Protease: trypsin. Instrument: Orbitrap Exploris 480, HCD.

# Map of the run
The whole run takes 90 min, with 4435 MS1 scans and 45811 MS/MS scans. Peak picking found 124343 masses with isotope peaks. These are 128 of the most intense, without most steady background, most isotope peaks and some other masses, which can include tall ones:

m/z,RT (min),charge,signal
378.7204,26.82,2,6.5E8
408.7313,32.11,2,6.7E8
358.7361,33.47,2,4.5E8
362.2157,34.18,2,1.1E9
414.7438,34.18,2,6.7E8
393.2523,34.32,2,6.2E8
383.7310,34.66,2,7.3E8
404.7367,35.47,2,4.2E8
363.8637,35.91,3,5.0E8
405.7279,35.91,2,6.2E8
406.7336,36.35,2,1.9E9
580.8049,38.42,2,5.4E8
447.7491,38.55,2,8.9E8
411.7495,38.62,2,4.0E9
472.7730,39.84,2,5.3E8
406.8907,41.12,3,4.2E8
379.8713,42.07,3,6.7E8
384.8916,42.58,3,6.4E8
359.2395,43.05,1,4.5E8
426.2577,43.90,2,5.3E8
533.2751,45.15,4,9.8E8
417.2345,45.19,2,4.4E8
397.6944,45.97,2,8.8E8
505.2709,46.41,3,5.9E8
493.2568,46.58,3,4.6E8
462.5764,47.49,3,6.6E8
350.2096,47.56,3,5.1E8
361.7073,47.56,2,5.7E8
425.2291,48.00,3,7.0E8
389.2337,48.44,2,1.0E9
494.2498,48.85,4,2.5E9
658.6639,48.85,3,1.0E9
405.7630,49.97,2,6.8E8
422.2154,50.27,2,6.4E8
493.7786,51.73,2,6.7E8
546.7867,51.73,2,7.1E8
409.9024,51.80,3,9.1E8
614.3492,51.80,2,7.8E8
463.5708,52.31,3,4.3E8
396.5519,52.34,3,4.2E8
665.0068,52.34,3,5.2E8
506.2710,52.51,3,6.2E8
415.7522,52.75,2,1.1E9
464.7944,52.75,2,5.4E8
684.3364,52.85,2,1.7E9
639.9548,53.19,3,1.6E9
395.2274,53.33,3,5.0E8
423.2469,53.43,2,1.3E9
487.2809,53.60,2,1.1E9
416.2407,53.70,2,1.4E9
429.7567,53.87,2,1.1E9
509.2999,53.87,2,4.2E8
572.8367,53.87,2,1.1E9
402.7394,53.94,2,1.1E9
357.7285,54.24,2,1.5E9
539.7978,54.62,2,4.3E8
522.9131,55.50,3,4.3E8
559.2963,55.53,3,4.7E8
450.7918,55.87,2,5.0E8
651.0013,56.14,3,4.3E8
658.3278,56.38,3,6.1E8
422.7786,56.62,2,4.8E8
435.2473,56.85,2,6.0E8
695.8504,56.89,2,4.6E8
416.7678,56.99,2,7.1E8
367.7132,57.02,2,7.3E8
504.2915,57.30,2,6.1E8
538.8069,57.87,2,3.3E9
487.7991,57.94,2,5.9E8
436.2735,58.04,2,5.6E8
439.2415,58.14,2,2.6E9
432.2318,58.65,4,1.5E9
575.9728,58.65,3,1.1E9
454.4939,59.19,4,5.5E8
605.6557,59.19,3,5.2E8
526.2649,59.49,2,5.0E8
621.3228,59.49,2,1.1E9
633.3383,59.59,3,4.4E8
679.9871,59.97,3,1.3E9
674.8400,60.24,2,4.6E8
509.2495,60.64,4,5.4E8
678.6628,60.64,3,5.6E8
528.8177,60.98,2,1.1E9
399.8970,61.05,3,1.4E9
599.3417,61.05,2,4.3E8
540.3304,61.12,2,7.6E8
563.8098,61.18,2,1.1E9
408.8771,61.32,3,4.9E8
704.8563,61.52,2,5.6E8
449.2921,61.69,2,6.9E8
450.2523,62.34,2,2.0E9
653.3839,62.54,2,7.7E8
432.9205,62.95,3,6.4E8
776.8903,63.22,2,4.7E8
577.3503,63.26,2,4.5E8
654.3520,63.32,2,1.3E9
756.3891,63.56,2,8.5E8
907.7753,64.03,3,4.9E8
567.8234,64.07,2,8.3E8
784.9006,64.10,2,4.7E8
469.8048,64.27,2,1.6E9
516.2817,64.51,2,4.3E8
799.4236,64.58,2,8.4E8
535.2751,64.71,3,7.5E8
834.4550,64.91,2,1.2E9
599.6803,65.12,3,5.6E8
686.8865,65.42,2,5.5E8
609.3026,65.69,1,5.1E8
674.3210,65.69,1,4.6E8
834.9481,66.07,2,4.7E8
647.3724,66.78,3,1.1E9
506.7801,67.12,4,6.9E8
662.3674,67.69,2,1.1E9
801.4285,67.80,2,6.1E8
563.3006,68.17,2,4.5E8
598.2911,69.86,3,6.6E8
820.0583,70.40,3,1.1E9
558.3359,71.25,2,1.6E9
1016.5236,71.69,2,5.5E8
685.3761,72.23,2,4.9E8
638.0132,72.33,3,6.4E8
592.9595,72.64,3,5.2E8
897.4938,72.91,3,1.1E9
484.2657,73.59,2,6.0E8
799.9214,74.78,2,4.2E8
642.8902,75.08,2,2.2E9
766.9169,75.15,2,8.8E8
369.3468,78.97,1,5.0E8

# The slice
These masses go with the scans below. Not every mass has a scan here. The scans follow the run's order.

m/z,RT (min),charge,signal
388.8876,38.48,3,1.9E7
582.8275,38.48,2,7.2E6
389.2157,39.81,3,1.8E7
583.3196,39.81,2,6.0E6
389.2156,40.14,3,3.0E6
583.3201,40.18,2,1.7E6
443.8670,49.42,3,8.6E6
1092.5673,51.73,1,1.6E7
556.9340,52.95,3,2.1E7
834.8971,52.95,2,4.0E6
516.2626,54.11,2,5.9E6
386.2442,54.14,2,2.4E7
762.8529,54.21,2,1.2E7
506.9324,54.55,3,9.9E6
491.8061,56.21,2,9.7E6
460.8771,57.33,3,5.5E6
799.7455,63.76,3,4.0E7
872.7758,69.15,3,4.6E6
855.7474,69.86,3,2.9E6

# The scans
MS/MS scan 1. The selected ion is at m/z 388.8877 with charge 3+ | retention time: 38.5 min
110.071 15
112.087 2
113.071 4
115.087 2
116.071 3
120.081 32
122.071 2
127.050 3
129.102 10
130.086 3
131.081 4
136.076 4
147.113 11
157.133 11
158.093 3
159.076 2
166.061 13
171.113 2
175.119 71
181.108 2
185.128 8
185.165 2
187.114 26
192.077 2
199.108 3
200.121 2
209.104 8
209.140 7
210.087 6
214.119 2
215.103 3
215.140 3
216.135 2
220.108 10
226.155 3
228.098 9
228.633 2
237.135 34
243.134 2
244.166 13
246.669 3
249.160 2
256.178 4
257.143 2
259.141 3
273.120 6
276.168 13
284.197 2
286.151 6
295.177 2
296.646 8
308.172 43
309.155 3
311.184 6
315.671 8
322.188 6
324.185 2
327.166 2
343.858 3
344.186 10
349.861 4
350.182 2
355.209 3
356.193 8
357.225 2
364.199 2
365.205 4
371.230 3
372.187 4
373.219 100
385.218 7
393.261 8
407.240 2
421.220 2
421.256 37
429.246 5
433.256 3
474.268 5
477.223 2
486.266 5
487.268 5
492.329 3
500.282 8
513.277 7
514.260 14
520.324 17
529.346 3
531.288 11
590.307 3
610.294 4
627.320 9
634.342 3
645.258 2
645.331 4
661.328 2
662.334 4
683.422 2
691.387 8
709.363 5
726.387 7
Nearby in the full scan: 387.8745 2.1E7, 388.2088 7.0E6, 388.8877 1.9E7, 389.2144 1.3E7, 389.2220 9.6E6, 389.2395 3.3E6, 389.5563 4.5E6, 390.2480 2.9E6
Peptide call: VHAIVNGTPTR (confidence 99%)
Peak assignments: 175.12 y1+ | 276.17 y2+ | 373.22 y3+ | 187.11 y3++ | 474.27 y4+ | 531.29 y5+ | 645.33 y6+ | 429.25 y8++ | 237.14 b2+ | 308.17 b3+ | 421.26 b4+ | 520.32 b5+ | 691.39 b7+ | 158.09 y1-NH3+ | 259.14 y2-NH3+ | 355.21 y3-H2O+ | 356.19 y3-NH3+ | 228.63 y4-H2O++ | 513.28 y5-H2O+ | 514.26 y5-NH3+ | 257.14 y5-H2O++ | 627.32 y6-H2O+ | 726.39 y7-H2O+ | 209.14 a2+ | 393.26 a4+ | 492.33 a5+ | 131.08 internal GT-CO | 157.13 internal AI-CO | 159.08 internal GT | 171.11 internal TP-CO | 181.11 internal HA-CO | 185.13 internal AI | 199.11 internal TP | 209.10 internal HA | 214.12 internal VN | 273.12 internal NGT | 284.20 internal AIV | 322.19 internal HAI | 372.19 internal VNGT | 110.07 imm(H) | 112.09 imm(R-NH3)

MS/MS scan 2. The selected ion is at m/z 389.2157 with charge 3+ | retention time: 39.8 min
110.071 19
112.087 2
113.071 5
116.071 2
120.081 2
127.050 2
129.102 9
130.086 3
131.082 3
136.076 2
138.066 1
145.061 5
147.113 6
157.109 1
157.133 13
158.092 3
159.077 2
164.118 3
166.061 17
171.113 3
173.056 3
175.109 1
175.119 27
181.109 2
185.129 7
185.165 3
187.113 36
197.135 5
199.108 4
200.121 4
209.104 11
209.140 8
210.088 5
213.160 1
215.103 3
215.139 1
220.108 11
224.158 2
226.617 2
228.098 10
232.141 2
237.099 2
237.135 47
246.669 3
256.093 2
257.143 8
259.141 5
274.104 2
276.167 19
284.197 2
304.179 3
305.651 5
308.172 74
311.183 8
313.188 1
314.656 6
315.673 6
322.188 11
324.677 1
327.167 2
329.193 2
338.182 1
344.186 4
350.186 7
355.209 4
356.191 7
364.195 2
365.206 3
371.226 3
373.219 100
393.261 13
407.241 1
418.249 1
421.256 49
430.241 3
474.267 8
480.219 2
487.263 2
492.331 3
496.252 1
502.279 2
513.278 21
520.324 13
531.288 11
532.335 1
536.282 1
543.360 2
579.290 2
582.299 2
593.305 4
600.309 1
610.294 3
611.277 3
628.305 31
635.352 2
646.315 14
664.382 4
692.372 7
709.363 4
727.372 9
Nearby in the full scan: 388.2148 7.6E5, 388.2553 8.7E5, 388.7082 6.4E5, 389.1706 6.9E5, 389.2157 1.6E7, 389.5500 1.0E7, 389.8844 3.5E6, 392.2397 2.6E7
Relative to scan 1, this peptide measures about 0.98 Da heavier. Recurring here: that scan's b4+, b5+, y1+, y2+, y3+, y3++, y4+ and y5+. Shifted by that mass: scan 1's b7+ to 692.37, y6+ to 646.32.
Peptide call: VHAIVN[+0.9840]GTPTR (confidence 99%)
Peak assignments: 175.12 y1+ | 276.17 y2+ | 373.22 y3+ | 187.11 y3++ | 474.27 y4+ | 531.29 y5+ | 646.32 y6+ | 237.14 b2+ | 308.17 b3+ | 421.26 b4+ | 520.32 b5+ | 635.35 b6+ | 692.37 b7+ | 157.11 y1-H2O+ | 158.09 y1-NH3+ | 259.14 y2-NH3+ | 355.21 y3-H2O+ | 356.19 y3-NH3+ | 513.28 y5-H2O+ | 257.14 y5-H2O++ | 628.31 y6-H2O+ | 314.66 y6-H2O++ | 727.37 y7-H2O+ | 487.26 b10-H2O++ | 209.14 a2+ | 393.26 a4+ | 492.33 a5+ | 664.38 a7+ | 131.08 internal GT-CO | 145.06 internal N[+0.9840]G-CO | 157.13 internal AI-CO | 159.08 internal GT | 171.11 internal TP-CO | 173.06 internal N[+0.9840]G | 181.11 internal HA-CO | 185.13 internal AI | 185.17 internal IV-CO | 199.11 internal TP | 209.10 internal HA | 213.16 internal IV | 215.10 internal VN[+0.9840] | 256.09 internal N[+0.9840]GT-H2O | 274.10 internal N[+0.9840]GT | 284.20 internal AIV | 322.19 internal HAI | 110.07 imm(H) | 112.09 imm(R-NH3)

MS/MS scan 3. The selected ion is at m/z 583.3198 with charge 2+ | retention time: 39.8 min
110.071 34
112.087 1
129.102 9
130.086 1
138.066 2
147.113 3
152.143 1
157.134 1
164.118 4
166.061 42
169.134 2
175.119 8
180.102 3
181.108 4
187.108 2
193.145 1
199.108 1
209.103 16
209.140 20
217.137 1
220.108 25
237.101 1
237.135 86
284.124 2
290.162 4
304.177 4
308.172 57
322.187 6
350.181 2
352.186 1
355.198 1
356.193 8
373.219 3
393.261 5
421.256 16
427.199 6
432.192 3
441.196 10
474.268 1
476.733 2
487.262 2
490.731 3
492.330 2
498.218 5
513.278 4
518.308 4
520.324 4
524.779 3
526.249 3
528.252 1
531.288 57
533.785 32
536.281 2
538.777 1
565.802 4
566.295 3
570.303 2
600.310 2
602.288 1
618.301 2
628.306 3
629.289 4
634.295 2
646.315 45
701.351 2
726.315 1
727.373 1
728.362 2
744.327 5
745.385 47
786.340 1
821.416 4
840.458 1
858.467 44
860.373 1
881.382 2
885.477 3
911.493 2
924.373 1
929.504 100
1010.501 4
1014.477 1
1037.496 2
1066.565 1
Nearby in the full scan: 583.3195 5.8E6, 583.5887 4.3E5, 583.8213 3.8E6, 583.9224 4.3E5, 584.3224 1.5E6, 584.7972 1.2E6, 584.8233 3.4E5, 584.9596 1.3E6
Same neutral mass as scan 2, at another charge and at about the same time. Recurring here: that scan's b3+, b4+, b5+, y1+, y3+, y4+, y5+ and y6+.
Peptide call: VHAIVN[+0.9840]GTPTR (confidence 99%)
Peak assignments: 175.12 y1+ | 373.22 y3+ | 474.27 y4+ | 531.29 y5+ | 646.32 y6+ | 745.39 y7+ | 858.47 y8+ | 929.50 y9+ | 1066.57 y10+ | 533.79 y10++ | 237.14 b2+ | 308.17 b3+ | 421.26 b4+ | 520.32 b5+ | 356.19 y3-NH3+ | 513.28 y5-H2O+ | 628.31 y6-H2O+ | 629.29 y6-NH3+ | 727.37 y7-H2O+ | 728.36 y7-NH3+ | 840.46 y8-H2O+ | 911.49 y9-H2O+ | 524.78 y10-H2O++ | 290.16 b3-H2O+ | 487.26 b10-H2O++ | 209.14 a2+ | 393.26 a4+ | 492.33 a5+ | 181.11 internal HA-CO | 199.11 internal TP | 209.10 internal HA | 322.19 internal HAI | 110.07 imm(H) | 112.09 imm(R-NH3)

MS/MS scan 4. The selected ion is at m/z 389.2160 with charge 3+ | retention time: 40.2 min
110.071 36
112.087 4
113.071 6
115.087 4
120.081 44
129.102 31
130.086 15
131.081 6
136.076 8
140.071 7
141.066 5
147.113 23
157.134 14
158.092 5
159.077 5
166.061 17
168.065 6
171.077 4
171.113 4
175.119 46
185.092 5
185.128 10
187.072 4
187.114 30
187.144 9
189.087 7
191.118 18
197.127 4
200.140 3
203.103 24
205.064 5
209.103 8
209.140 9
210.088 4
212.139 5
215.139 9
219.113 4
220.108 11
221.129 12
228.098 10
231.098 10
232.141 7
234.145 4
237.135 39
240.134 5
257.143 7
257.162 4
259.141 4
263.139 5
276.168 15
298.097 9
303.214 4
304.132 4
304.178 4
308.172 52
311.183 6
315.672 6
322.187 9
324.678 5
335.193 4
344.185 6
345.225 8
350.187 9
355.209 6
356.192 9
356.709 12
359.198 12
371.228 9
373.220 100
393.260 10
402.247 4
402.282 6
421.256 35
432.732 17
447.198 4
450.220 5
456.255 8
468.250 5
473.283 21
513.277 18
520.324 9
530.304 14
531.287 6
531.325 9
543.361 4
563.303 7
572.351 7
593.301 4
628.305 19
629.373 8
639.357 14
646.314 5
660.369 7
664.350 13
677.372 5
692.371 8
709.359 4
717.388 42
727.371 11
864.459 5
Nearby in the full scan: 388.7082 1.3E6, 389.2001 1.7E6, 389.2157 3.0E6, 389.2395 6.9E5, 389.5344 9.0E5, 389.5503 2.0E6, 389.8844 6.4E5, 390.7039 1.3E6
Same precursor as scan 2 and at about the same time. The peaks in common include that scan's b5+, b7+, y1+, y2+, y3+, y3++, y5+ and y6+.
Peptide call: VHAIVN[+0.9840]GTPTR (confidence 99%)
Peak assignments: 175.12 y1+ | 276.17 y2+ | 373.22 y3+ | 187.11 y3++ | 531.29 y5+ | 646.31 y6+ | 237.14 b2+ | 308.17 b3+ | 421.26 b4+ | 520.32 b5+ | 692.37 b7+ | 158.09 y1-NH3+ | 259.14 y2-NH3+ | 355.21 y3-H2O+ | 356.19 y3-NH3+ | 456.26 y4-H2O+ | 513.28 y5-H2O+ | 257.14 y5-H2O++ | 628.31 y6-H2O+ | 727.37 y7-H2O+ | 209.14 a2+ | 393.26 a4+ | 131.08 internal GT-CO | 141.07 internal GT-H2O | 157.13 internal AI-CO | 159.08 internal GT | 185.13 internal AI | 209.10 internal HA | 322.19 internal HAI | 110.07 imm(H) | 112.09 imm(R-NH3)

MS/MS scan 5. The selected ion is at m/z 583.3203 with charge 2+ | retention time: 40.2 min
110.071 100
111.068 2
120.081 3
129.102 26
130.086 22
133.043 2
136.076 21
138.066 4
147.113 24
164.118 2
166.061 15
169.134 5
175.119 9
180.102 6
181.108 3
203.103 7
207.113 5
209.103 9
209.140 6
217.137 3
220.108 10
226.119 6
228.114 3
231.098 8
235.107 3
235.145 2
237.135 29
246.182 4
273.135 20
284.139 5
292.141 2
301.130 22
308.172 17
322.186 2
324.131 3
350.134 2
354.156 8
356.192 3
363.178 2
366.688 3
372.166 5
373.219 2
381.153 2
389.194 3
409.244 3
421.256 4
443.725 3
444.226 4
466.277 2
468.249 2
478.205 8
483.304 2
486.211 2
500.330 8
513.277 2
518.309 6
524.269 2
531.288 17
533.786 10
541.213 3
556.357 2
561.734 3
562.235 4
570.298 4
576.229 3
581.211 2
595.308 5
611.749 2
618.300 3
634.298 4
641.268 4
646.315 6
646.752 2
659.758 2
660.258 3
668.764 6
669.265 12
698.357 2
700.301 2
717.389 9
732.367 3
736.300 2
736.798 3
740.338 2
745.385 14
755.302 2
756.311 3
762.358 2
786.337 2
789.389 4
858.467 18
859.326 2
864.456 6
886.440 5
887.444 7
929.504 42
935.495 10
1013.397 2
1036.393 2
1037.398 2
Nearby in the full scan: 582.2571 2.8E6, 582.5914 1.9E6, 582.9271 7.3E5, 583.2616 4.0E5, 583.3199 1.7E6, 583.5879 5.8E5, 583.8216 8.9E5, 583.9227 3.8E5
Same neutral mass as scan 4, in a different charge state and at about the same time. Shared peaks include scan 4's b2+, b3+, b4+, y1+, y3+, y5+ and y6+.
Peptide call: VHAIVN[+0.9840]GTPTR (confidence 99%)
Peak assignments: 175.12 y1+ | 373.22 y3+ | 531.29 y5+ | 646.32 y6+ | 745.39 y7+ | 858.47 y8+ | 929.50 y9+ | 533.79 y10++ | 237.14 b2+ | 308.17 b3+ | 421.26 b4+ | 356.19 y3-NH3+ | 513.28 y5-H2O+ | 209.14 a2+ | 322.19 internal HAI | 110.07 imm(H)

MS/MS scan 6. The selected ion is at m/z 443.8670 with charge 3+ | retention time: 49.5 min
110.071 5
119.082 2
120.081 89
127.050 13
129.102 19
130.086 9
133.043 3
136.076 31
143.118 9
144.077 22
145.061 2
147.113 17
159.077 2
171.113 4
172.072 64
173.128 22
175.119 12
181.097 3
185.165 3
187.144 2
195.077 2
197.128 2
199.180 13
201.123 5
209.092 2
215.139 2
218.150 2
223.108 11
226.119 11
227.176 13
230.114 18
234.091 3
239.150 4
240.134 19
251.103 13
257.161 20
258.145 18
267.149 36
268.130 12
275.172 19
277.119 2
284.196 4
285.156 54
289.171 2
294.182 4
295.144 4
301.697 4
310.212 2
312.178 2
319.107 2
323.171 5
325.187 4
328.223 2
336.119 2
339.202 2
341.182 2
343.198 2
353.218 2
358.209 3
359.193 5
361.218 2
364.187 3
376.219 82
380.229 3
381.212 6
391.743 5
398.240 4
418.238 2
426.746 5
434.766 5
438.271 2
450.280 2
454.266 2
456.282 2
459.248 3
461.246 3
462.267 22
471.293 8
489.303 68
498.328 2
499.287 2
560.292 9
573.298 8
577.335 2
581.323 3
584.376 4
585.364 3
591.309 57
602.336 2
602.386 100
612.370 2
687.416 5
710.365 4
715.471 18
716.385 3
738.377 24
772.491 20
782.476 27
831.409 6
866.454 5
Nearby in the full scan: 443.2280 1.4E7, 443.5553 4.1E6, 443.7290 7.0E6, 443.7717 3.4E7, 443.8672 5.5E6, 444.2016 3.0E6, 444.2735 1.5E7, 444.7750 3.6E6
Peptide call: none found
Several fragments fit a peptide of similar m/z: NGLLITQK [z=2] - 147.11 y1+ | 172.07 b2+ | 275.17 y2+ | 285.16 b3+ | 376.22 y3+ | 398.24 b4+ | 489.30 y4+ | 602.39 y5+ | 612.37 b6+ | 715.47 y6+ | 772.49 y7+

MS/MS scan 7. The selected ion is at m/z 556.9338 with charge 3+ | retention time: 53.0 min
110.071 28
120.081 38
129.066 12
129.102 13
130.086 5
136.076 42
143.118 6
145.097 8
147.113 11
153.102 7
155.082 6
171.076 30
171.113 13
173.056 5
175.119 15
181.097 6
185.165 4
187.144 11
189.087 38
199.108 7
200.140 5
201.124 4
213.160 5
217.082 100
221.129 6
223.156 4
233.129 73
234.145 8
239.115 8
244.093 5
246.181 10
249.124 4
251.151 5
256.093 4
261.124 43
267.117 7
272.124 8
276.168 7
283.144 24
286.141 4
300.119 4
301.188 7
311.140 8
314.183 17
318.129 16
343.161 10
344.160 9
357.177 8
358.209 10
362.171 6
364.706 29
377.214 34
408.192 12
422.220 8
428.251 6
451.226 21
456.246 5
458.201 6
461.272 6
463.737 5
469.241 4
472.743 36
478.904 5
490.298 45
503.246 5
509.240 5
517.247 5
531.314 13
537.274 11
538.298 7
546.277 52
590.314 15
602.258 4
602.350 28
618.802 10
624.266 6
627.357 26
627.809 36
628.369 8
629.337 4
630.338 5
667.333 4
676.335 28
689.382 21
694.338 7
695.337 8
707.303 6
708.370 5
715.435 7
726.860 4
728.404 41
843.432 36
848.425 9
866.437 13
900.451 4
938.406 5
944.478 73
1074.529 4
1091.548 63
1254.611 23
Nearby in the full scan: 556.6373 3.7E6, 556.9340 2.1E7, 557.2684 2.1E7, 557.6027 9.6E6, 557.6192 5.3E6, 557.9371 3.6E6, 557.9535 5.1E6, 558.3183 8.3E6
Peptide call: TDTPYFTDTHLTTR (confidence 99%)
Peak assignments: 175.12 y1+ | 276.17 y2+ | 377.21 y3+ | 490.30 y4+ | 627.36 y5+ | 314.18 y5++ | 728.40 y6+ | 364.71 y6++ | 843.43 y7+ | 422.22 y7++ | 944.48 y8+ | 472.74 y8++ | 1091.55 y9+ | 546.28 y9++ | 1254.61 y10+ | 627.81 y10++ | 676.34 y11++ | 451.23 y11+++ | 726.86 y12++ | 217.08 b2+ | 318.13 b3+ | 463.74 y8-H2O++ | 1074.53 y9-NH3+ | 537.27 y9-H2O++ | 618.80 y10-H2O++ | 667.33 y11-H2O++ | 300.12 b3-H2O+ | 707.30 b6-H2O+ | 189.09 a2+ | 171.11 internal TP-CO | 181.10 internal TP-H2O | 199.11 internal TP | 221.13 internal FT-CO | 223.16 internal HL-CO | 233.13 internal PY-CO | 239.12 internal TH | 249.12 internal FT | 251.15 internal HL | 261.12 internal PY | 283.14 internal YF-CO | 311.14 internal YF | 344.16 internal TPY-H2O | 362.17 internal TPY | 408.19 internal PYF | 509.24 internal TPYF | 624.27 internal PYFTD | 110.07 imm(H) | 120.08 imm(F) | 136.08 imm(Y)

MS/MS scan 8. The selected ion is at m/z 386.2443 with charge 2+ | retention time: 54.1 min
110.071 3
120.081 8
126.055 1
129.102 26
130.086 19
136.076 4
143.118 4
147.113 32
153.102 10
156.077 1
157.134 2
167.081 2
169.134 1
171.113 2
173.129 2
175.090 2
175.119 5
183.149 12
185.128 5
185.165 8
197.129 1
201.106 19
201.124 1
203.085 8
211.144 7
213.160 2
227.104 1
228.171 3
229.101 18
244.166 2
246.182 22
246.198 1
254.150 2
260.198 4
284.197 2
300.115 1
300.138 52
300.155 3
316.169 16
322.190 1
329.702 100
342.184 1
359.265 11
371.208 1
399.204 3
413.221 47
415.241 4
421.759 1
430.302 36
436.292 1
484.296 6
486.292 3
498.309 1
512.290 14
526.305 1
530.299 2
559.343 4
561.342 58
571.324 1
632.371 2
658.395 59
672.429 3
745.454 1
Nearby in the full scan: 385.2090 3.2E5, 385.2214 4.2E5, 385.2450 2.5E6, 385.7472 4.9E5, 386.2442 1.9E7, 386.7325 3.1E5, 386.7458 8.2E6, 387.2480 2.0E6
Peptide call: LPMALVK (confidence 50%); alternatively LPMAIVK (confidence 50%)
I/L variants: identical fragment masses.
Peak assignments, assuming the first: 147.11 y1+ | 246.18 y2+ | 359.27 y3+ | 430.30 y4+ | 561.34 y5+ | 658.40 y6+ | 329.70 y6++ | 211.14 b2+ | 342.18 b3+ | 413.22 b4+ | 526.31 b5+ | 129.10 y1-H2O+ | 130.09 y1-NH3+ | 228.17 y2-H2O+ | 183.15 a2+ | 498.31 a5+ | 157.13 internal AL-CO | 175.09 internal MA-CO | 185.13 internal AL | 185.17 internal LV-CO | 201.11 internal PM-CO | 203.09 internal MA | 213.16 internal LV | 229.10 internal PM | 284.20 internal ALV | 300.14 internal PMA | 316.17 internal MAL | 512.29 internal PMALV

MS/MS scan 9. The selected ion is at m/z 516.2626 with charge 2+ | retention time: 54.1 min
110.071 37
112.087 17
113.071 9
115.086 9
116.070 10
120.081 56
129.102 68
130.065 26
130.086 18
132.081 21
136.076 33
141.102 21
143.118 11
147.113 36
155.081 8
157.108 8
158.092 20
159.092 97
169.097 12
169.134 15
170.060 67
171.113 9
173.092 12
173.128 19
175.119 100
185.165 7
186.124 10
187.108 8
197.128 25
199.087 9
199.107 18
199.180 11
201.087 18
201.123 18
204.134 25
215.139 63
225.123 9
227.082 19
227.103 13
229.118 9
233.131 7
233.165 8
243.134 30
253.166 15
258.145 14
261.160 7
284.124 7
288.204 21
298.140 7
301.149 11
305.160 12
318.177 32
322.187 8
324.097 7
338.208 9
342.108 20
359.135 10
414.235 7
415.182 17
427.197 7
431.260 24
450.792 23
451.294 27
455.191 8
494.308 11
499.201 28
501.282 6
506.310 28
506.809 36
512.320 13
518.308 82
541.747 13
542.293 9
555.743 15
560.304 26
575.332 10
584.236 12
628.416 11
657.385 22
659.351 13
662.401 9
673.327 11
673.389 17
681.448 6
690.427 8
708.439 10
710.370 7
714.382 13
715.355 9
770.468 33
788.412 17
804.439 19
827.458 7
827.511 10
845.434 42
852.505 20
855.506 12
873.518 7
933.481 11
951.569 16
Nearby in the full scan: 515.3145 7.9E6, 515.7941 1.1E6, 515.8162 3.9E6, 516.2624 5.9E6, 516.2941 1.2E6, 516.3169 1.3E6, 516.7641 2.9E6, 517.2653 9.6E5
Peptide call: WGDIEINGK (confidence 99%)
Peak assignments: 147.11 y1+ | 204.13 y2+ | 318.18 y3+ | 431.26 y4+ | 560.30 y5+ | 673.39 y6+ | 788.41 y7+ | 845.43 y8+ | 359.14 b3+ | 129.10 y1-H2O+ | 130.09 y1-NH3+ | 186.12 y2-H2O+ | 187.11 y2-NH3+ | 301.15 y3-NH3+ | 414.24 y4-NH3+ | 542.29 y5-H2O+ | 159.09 imm(W)

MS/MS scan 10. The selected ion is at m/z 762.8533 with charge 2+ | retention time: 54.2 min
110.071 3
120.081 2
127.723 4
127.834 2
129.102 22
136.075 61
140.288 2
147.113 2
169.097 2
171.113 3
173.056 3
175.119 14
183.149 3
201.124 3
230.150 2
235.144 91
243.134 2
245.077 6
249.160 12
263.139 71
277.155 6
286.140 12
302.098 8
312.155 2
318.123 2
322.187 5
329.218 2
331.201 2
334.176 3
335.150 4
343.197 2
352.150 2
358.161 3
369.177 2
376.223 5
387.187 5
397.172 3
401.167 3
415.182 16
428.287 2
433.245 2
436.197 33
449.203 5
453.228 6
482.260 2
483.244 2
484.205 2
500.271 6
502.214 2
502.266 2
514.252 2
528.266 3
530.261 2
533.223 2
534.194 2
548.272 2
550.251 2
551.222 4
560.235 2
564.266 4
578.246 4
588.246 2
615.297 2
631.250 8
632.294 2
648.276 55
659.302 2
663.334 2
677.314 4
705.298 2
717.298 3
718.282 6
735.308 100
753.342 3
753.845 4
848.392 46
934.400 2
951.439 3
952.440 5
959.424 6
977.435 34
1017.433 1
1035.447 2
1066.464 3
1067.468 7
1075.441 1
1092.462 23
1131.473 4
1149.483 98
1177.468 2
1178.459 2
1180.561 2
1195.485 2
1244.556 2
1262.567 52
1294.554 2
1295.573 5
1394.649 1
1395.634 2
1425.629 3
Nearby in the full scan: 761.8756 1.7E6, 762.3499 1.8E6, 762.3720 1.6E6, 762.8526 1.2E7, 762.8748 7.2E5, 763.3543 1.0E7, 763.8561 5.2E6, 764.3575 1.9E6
Peptide call: VYLGDEISPDTC[+57.0215]R (confidence 99%)
Peak assignments: 175.12 y1+ | 335.15 y2+ | 436.20 y3+ | 551.22 y4+ | 648.28 y5+ | 735.31 y6+ | 848.39 y7+ | 977.44 y8+ | 1092.46 y9+ | 1149.48 y10+ | 1262.57 y11+ | 1425.63 y12+ | 263.14 b2+ | 376.22 b3+ | 433.25 b4+ | 548.27 b5+ | 677.31 b6+ | 318.12 y2-NH3+ | 534.19 y4-NH3+ | 631.25 y5-NH3+ | 717.30 y6-H2O+ | 718.28 y6-NH3+ | 959.42 y8-H2O+ | 1075.44 y9-NH3+ | 1131.47 y10-H2O+ | 1244.56 y11-H2O+ | 530.26 b5-H2O+ | 659.30 b6-H2O+ | 235.14 a2+ | 753.85 precursor-H2O++ | 171.11 internal LG | 173.06 internal GD | 201.12 internal IS | 243.13 internal EI | 245.08 internal DE | 249.16 internal YL-CO | 277.16 internal YL | 286.14 internal LGD | 302.10 internal GDE | 334.18 internal YLG | 358.16 internal DEI | 401.17 internal SPDT | 415.18 internal LGDE | 449.20 internal YLGD | 136.08 imm(Y)

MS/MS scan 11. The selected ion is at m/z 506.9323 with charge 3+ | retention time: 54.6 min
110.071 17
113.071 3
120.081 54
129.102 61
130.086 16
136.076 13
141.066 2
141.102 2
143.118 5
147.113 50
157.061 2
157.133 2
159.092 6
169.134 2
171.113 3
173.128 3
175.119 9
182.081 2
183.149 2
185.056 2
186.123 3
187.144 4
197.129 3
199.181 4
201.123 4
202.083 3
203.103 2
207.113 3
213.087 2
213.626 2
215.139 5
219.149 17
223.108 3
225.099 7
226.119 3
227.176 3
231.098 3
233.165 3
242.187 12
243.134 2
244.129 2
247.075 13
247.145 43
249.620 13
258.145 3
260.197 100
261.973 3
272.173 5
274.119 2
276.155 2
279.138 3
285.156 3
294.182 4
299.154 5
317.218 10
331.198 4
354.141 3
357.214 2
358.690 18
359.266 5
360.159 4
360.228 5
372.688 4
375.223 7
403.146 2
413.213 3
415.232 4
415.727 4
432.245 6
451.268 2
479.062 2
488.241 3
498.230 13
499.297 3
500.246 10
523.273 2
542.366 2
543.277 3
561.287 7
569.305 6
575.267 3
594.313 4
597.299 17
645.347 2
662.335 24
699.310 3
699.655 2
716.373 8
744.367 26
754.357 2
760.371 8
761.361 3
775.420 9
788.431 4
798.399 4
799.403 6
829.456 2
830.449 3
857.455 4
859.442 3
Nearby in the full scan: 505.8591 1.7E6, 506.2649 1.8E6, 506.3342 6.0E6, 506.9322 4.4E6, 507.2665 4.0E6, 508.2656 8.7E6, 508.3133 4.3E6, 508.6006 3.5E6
Peptide call: PERDVFLTEDGLK (confidence 99%)
Peak assignments: 147.11 y1+ | 260.20 y2+ | 317.22 y3+ | 432.25 y4+ | 561.29 y5+ | 662.34 y6+ | 775.42 y7+ | 498.23 b4+ | 249.62 b4++ | 597.30 b5+ | 299.15 b5++ | 744.37 b6+ | 372.69 b6++ | 857.46 b7+ | 129.10 y1-H2O+ | 130.09 y1-NH3+ | 242.19 y2-H2O+ | 543.28 y5-H2O+ | 569.31 a5+ | 716.37 a6+ | 829.46 a7+ | 143.12 internal GL-CO | 171.11 internal GL | 187.14 internal LT-CO | 197.13 internal LT-H2O | 203.10 internal TE-CO | 213.09 internal TE-H2O | 215.14 internal LT | 219.15 internal VF-CO | 231.10 internal TE | 247.15 internal VF | 360.23 internal VFL | 403.15 internal TEDG | 500.25 internal ERDV | 120.08 imm(F)

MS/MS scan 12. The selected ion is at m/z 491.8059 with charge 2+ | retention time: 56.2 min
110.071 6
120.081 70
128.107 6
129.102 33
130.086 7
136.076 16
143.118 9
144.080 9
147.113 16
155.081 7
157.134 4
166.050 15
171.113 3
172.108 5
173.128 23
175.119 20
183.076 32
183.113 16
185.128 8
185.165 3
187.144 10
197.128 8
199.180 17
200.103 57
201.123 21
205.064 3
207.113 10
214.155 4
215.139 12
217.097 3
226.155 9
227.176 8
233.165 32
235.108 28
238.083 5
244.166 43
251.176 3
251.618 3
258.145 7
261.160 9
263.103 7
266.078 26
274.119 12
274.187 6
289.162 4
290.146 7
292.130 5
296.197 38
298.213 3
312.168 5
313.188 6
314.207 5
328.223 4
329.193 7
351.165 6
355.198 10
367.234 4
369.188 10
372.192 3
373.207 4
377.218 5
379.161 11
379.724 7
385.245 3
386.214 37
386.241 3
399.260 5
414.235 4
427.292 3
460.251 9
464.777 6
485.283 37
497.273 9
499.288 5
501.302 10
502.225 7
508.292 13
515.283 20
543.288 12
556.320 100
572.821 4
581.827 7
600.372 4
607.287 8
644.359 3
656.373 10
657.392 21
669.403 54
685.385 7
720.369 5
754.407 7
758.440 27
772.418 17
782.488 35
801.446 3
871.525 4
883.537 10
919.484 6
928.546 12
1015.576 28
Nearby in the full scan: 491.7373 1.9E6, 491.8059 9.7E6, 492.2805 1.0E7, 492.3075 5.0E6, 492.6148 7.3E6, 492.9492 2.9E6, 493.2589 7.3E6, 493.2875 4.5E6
Peptide call: VTLIAVGPGR (confidence 99%)
Peak assignments: 175.12 y1+ | 329.19 y3+ | 386.21 y4+ | 485.28 y5+ | 556.32 y6+ | 669.40 y7+ | 782.49 y8+ | 883.54 y9+ | 201.12 b2+ | 314.21 b3+ | 427.29 b4+ | 312.17 y3-NH3+ | 369.19 y4-NH3+ | 183.11 b2-H2O+ | 296.20 b3-H2O+ | 173.13 a2+ | 298.21 internal LIA | 328.22 internal TLI | 399.26 internal TLIA

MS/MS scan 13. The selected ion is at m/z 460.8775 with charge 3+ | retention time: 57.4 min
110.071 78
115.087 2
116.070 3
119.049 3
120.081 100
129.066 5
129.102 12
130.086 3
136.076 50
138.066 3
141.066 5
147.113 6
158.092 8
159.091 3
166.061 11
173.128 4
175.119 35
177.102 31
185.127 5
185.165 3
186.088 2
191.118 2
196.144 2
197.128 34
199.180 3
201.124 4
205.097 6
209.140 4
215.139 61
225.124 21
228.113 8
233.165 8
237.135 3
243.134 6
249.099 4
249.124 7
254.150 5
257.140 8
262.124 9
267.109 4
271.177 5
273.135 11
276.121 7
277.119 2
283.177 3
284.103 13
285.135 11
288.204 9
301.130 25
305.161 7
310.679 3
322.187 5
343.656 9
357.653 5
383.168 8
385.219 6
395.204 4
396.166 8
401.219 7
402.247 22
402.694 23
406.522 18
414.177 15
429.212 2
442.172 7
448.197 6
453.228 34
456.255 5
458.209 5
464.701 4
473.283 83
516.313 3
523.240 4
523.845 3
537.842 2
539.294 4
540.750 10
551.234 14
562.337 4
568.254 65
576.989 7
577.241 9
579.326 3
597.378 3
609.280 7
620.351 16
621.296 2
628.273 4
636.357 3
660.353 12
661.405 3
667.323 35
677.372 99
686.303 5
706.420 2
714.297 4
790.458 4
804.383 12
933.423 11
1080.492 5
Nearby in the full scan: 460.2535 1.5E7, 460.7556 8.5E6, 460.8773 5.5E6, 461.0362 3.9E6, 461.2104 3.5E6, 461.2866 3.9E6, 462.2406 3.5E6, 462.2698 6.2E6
Peptide call: YHFEHVDMFR (confidence 99%)
Peak assignments: 175.12 y1+ | 322.19 y2+ | 453.23 y3+ | 568.25 y4+ | 667.32 y5+ | 804.38 y6+ | 402.69 y6++ | 933.42 y7+ | 1080.49 y8+ | 540.75 y8++ | 609.28 y9++ | 406.52 y9+++ | 301.13 b2+ | 448.20 b3+ | 577.24 b4+ | 714.30 b5+ | 357.65 b5++ | 464.70 b7++ | 158.09 y1-NH3+ | 305.16 y2-NH3+ | 276.12 y4-NH3++ | 458.21 y7-H2O++ | 273.14 a2+ | 686.30 a5+ | 209.14 internal HV-CO | 237.14 internal HV | 249.10 internal EH-H2O | 249.12 internal FE-CO | 257.14 internal HF-CO | 267.11 internal EH | 277.12 internal FE | 285.14 internal HF | 396.17 internal HFE-H2O | 414.18 internal HFE | 551.23 internal HFEH | 110.07 imm(H) | 120.08 imm(F) | 136.08 imm(Y)

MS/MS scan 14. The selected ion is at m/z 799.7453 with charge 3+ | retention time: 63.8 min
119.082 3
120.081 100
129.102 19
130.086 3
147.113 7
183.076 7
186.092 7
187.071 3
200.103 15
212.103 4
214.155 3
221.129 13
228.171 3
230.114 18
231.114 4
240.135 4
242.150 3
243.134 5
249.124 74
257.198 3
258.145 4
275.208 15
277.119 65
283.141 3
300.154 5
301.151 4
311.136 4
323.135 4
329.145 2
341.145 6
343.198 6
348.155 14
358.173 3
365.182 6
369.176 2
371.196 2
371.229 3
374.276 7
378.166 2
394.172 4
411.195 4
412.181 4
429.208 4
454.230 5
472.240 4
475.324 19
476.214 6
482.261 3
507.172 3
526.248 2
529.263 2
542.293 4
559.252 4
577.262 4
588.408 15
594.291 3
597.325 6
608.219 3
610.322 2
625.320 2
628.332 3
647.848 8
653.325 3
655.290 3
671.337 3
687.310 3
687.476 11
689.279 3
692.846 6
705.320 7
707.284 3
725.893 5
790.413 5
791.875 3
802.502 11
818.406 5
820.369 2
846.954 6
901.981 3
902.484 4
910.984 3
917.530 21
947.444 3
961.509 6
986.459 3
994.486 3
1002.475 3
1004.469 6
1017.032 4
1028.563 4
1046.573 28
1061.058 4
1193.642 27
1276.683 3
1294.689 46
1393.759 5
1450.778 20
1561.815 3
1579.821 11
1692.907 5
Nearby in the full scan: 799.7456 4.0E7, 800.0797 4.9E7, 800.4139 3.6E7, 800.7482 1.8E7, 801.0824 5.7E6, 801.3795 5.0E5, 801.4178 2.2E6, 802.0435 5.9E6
Peptide call: FEAQTQLEGVTFEDDVLTVKK (confidence 99%)
Peak assignments: 147.11 y1+ | 275.21 y2+ | 374.28 y3+ | 475.32 y4+ | 588.41 y5+ | 687.48 y6+ | 802.50 y7+ | 917.53 y8+ | 1046.57 y9+ | 1193.64 y10+ | 597.33 y10++ | 1294.69 y11+ | 647.85 y11++ | 1393.76 y12+ | 1450.78 y13+ | 725.89 y13++ | 1579.82 y14+ | 790.41 y14++ | 1692.91 y15+ | 846.95 y15++ | 910.98 y16++ | 961.51 y17++ | 1061.06 y19++ | 277.12 b2+ | 348.16 b3+ | 476.21 b4+ | 577.26 b5+ | 705.32 b6+ | 818.41 b7+ | 947.44 b8+ | 1004.47 b9+ | 129.10 y1-H2O+ | 130.09 y1-NH3+ | 257.20 y2-H2O+ | 1028.56 y9-H2O+ | 1276.68 y11-H2O+ | 1561.82 y14-H2O+ | 901.98 y16-H2O++ | 1017.03 y18-NH3++ | 559.25 b5-H2O+ | 687.31 b6-H2O+ | 986.46 b9-H2O+ | 249.12 a2+ | 187.07 internal EG | 200.10 internal AQ | 212.10 internal QT-H2O | 214.16 internal QL-CO | 228.17 internal VK | 230.11 internal QT | 240.14 internal GVT-H2O | 242.15 internal QL | 243.13 internal LE | 258.15 internal GVT | 283.14 internal AQT-H2O | 300.15 internal LEG | 301.15 internal AQT | 311.14 internal EAQ-H2O | 329.15 internal EAQ | 343.20 internal TQL | 358.17 internal QTQ | 378.17 internal TFE | 429.21 internal AQTQ | 472.24 internal TQLE | 507.17 internal FEDD | 120.08 imm(F) | 902.48 y16-H2O++ isotope

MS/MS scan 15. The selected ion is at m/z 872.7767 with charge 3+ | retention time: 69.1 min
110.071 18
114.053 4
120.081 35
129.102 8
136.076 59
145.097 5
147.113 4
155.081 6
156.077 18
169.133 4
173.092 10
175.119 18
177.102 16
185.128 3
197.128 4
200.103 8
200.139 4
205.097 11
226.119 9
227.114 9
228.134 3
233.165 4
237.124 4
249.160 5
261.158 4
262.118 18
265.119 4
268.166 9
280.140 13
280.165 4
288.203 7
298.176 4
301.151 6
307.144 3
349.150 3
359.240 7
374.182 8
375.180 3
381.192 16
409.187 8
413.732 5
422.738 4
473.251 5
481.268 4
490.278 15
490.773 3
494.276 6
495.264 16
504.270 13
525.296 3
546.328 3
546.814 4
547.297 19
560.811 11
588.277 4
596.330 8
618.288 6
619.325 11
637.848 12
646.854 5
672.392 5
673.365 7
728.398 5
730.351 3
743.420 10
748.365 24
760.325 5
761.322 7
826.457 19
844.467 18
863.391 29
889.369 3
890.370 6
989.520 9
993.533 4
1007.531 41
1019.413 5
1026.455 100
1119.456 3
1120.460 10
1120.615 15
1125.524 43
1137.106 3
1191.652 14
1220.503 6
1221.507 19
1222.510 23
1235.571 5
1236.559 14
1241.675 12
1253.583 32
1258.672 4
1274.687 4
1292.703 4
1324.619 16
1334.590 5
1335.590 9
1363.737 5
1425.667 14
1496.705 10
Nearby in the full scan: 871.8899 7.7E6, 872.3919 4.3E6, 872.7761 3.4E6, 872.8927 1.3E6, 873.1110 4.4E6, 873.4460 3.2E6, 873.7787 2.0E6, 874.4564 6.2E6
Peptide call: AAHPGLPVTYIATAQVYDEEMALR (confidence 99%)
Peak assignments: 175.12 y1+ | 288.20 y2+ | 359.24 y3+ | 490.28 y4+ | 619.33 y5+ | 748.37 y6+ | 863.39 y7+ | 1026.46 y8+ | 1125.52 y9+ | 1253.58 y10+ | 1324.62 y11+ | 1425.67 y12+ | 1496.71 y13+ | 280.14 b3+ | 547.30 b6+ | 743.42 b8+ | 844.47 b9+ | 422.74 b9++ | 1007.53 b10+ | 504.27 b10++ | 1120.62 b11+ | 560.81 b11++ | 1191.65 b12+ | 596.33 b12++ | 1292.70 b13+ | 646.85 b13++ | 1363.74 b14+ | 473.25 y4-NH3+ | 730.35 y6-H2O+ | 1235.57 y10-H2O+ | 1236.56 y10-NH3+ | 618.29 y10-H2O++ | 826.46 b9-H2O+ | 413.73 b9-H2O++ | 989.52 b10-H2O+ | 495.26 b10-H2O++ | 1274.69 b13-H2O+ | 637.85 b13-H2O++ | 673.37 b14-H2O++ | 145.10 internal AT-CO | 155.08 internal PG | 169.13 internal PV-CO | 173.09 internal AT | 185.13 internal IA | 197.13 internal PV | 200.10 internal AQ | 200.14 internal QV-CO | 228.13 internal QV | 237.12 internal TY-CO | 265.12 internal TY | 268.17 internal PGL | 280.17 internal PVT-H2O | 298.18 internal PVT | 301.15 internal TAQ | 110.07 imm(H) | 136.08 imm(Y)

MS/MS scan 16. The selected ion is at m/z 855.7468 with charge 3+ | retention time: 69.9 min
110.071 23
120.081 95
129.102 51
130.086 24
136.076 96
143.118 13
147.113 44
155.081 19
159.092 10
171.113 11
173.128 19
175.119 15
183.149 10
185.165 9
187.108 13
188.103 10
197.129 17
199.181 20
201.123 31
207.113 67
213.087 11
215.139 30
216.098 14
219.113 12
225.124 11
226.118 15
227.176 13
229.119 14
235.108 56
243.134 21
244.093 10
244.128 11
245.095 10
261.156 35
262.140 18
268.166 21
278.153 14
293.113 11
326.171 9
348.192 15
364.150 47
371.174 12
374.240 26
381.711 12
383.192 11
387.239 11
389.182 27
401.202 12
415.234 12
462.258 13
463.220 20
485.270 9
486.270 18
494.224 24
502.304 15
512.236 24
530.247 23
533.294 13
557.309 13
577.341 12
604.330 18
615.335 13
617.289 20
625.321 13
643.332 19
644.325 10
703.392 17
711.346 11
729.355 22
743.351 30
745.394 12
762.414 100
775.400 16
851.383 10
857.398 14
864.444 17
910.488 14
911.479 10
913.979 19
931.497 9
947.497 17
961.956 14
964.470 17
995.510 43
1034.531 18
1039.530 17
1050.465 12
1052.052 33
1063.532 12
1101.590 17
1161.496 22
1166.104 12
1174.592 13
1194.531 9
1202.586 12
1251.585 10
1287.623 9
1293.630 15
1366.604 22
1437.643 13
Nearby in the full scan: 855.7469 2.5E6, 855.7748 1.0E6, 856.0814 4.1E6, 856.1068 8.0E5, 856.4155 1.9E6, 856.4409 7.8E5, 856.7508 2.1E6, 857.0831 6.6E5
Peptide call: ELETGIPGLFAAGDC[+57.0215]SGQPYQLNK (confidence 98%)
Peak assignments: 147.11 y1+ | 261.16 y2+ | 374.24 y3+ | 502.30 y4+ | 762.41 y6+ | 381.71 y6++ | 947.50 y8+ | 1034.53 y9+ | 1366.60 y12+ | 1437.64 y13+ | 961.96 y18++ | 243.13 b2+ | 530.25 b5+ | 643.33 b6+ | 910.49 b9+ | 129.10 y1-H2O+ | 130.09 y1-NH3+ | 244.13 y2-NH3+ | 485.27 y4-NH3+ | 745.39 y6-NH3+ | 225.12 b2-H2O+ | 512.24 b5-H2O+ | 625.32 b6-H2O+ | 215.14 a2+ | 615.34 a6+ | 244.09 internal AGD | 268.17 internal GIP | 389.18 internal QPY | 401.20 internal LETG | 415.23 internal PGLF | 486.27 internal PGLFA | 557.31 internal PGLFAA | 120.08 imm(F) | 136.08 imm(Y)
Probable second peptide in the scan: AYEVLYVIRPDLDDEAVAATVDK [z=3] - 235.11 b2+ | 262.14 y2+ | 364.15 b3+ | 462.26 y4+ | 463.22 b4+ | 533.29 y5+ | 604.33 y6+

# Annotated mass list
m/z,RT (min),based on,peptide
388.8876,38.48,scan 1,VHAIVNGTPTR
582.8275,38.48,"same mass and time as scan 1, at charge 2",VHAIVNGTPTR
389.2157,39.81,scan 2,VHAIVN[+0.9840]GTPTR
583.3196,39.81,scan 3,VHAIVN[+0.9840]GTPTR
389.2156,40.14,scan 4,VHAIVN[+0.9840]GTPTR
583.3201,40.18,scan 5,VHAIVN[+0.9840]GTPTR
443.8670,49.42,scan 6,unknown
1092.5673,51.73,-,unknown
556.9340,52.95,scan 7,TDTPYFTDTHLTTR
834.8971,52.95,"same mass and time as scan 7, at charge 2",TDTPYFTDTHLTTR
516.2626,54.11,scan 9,WGDIEINGK
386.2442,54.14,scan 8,LPMALVK (I or L uncertain)
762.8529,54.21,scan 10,VYLGDEISPDTC[+57.0215]R
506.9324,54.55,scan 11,PERDVFLTEDGLK
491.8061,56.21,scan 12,VTLIAVGPGR
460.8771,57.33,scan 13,YHFEHVDMFR
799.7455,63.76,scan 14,FEAQTQLEGVTFEDDVLTVKK
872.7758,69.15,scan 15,AAHPGLPVTYIATAQVYDEEMALR
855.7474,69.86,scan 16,ELETGIPGLFAAGDC[+57.0215]SGQPYQLNK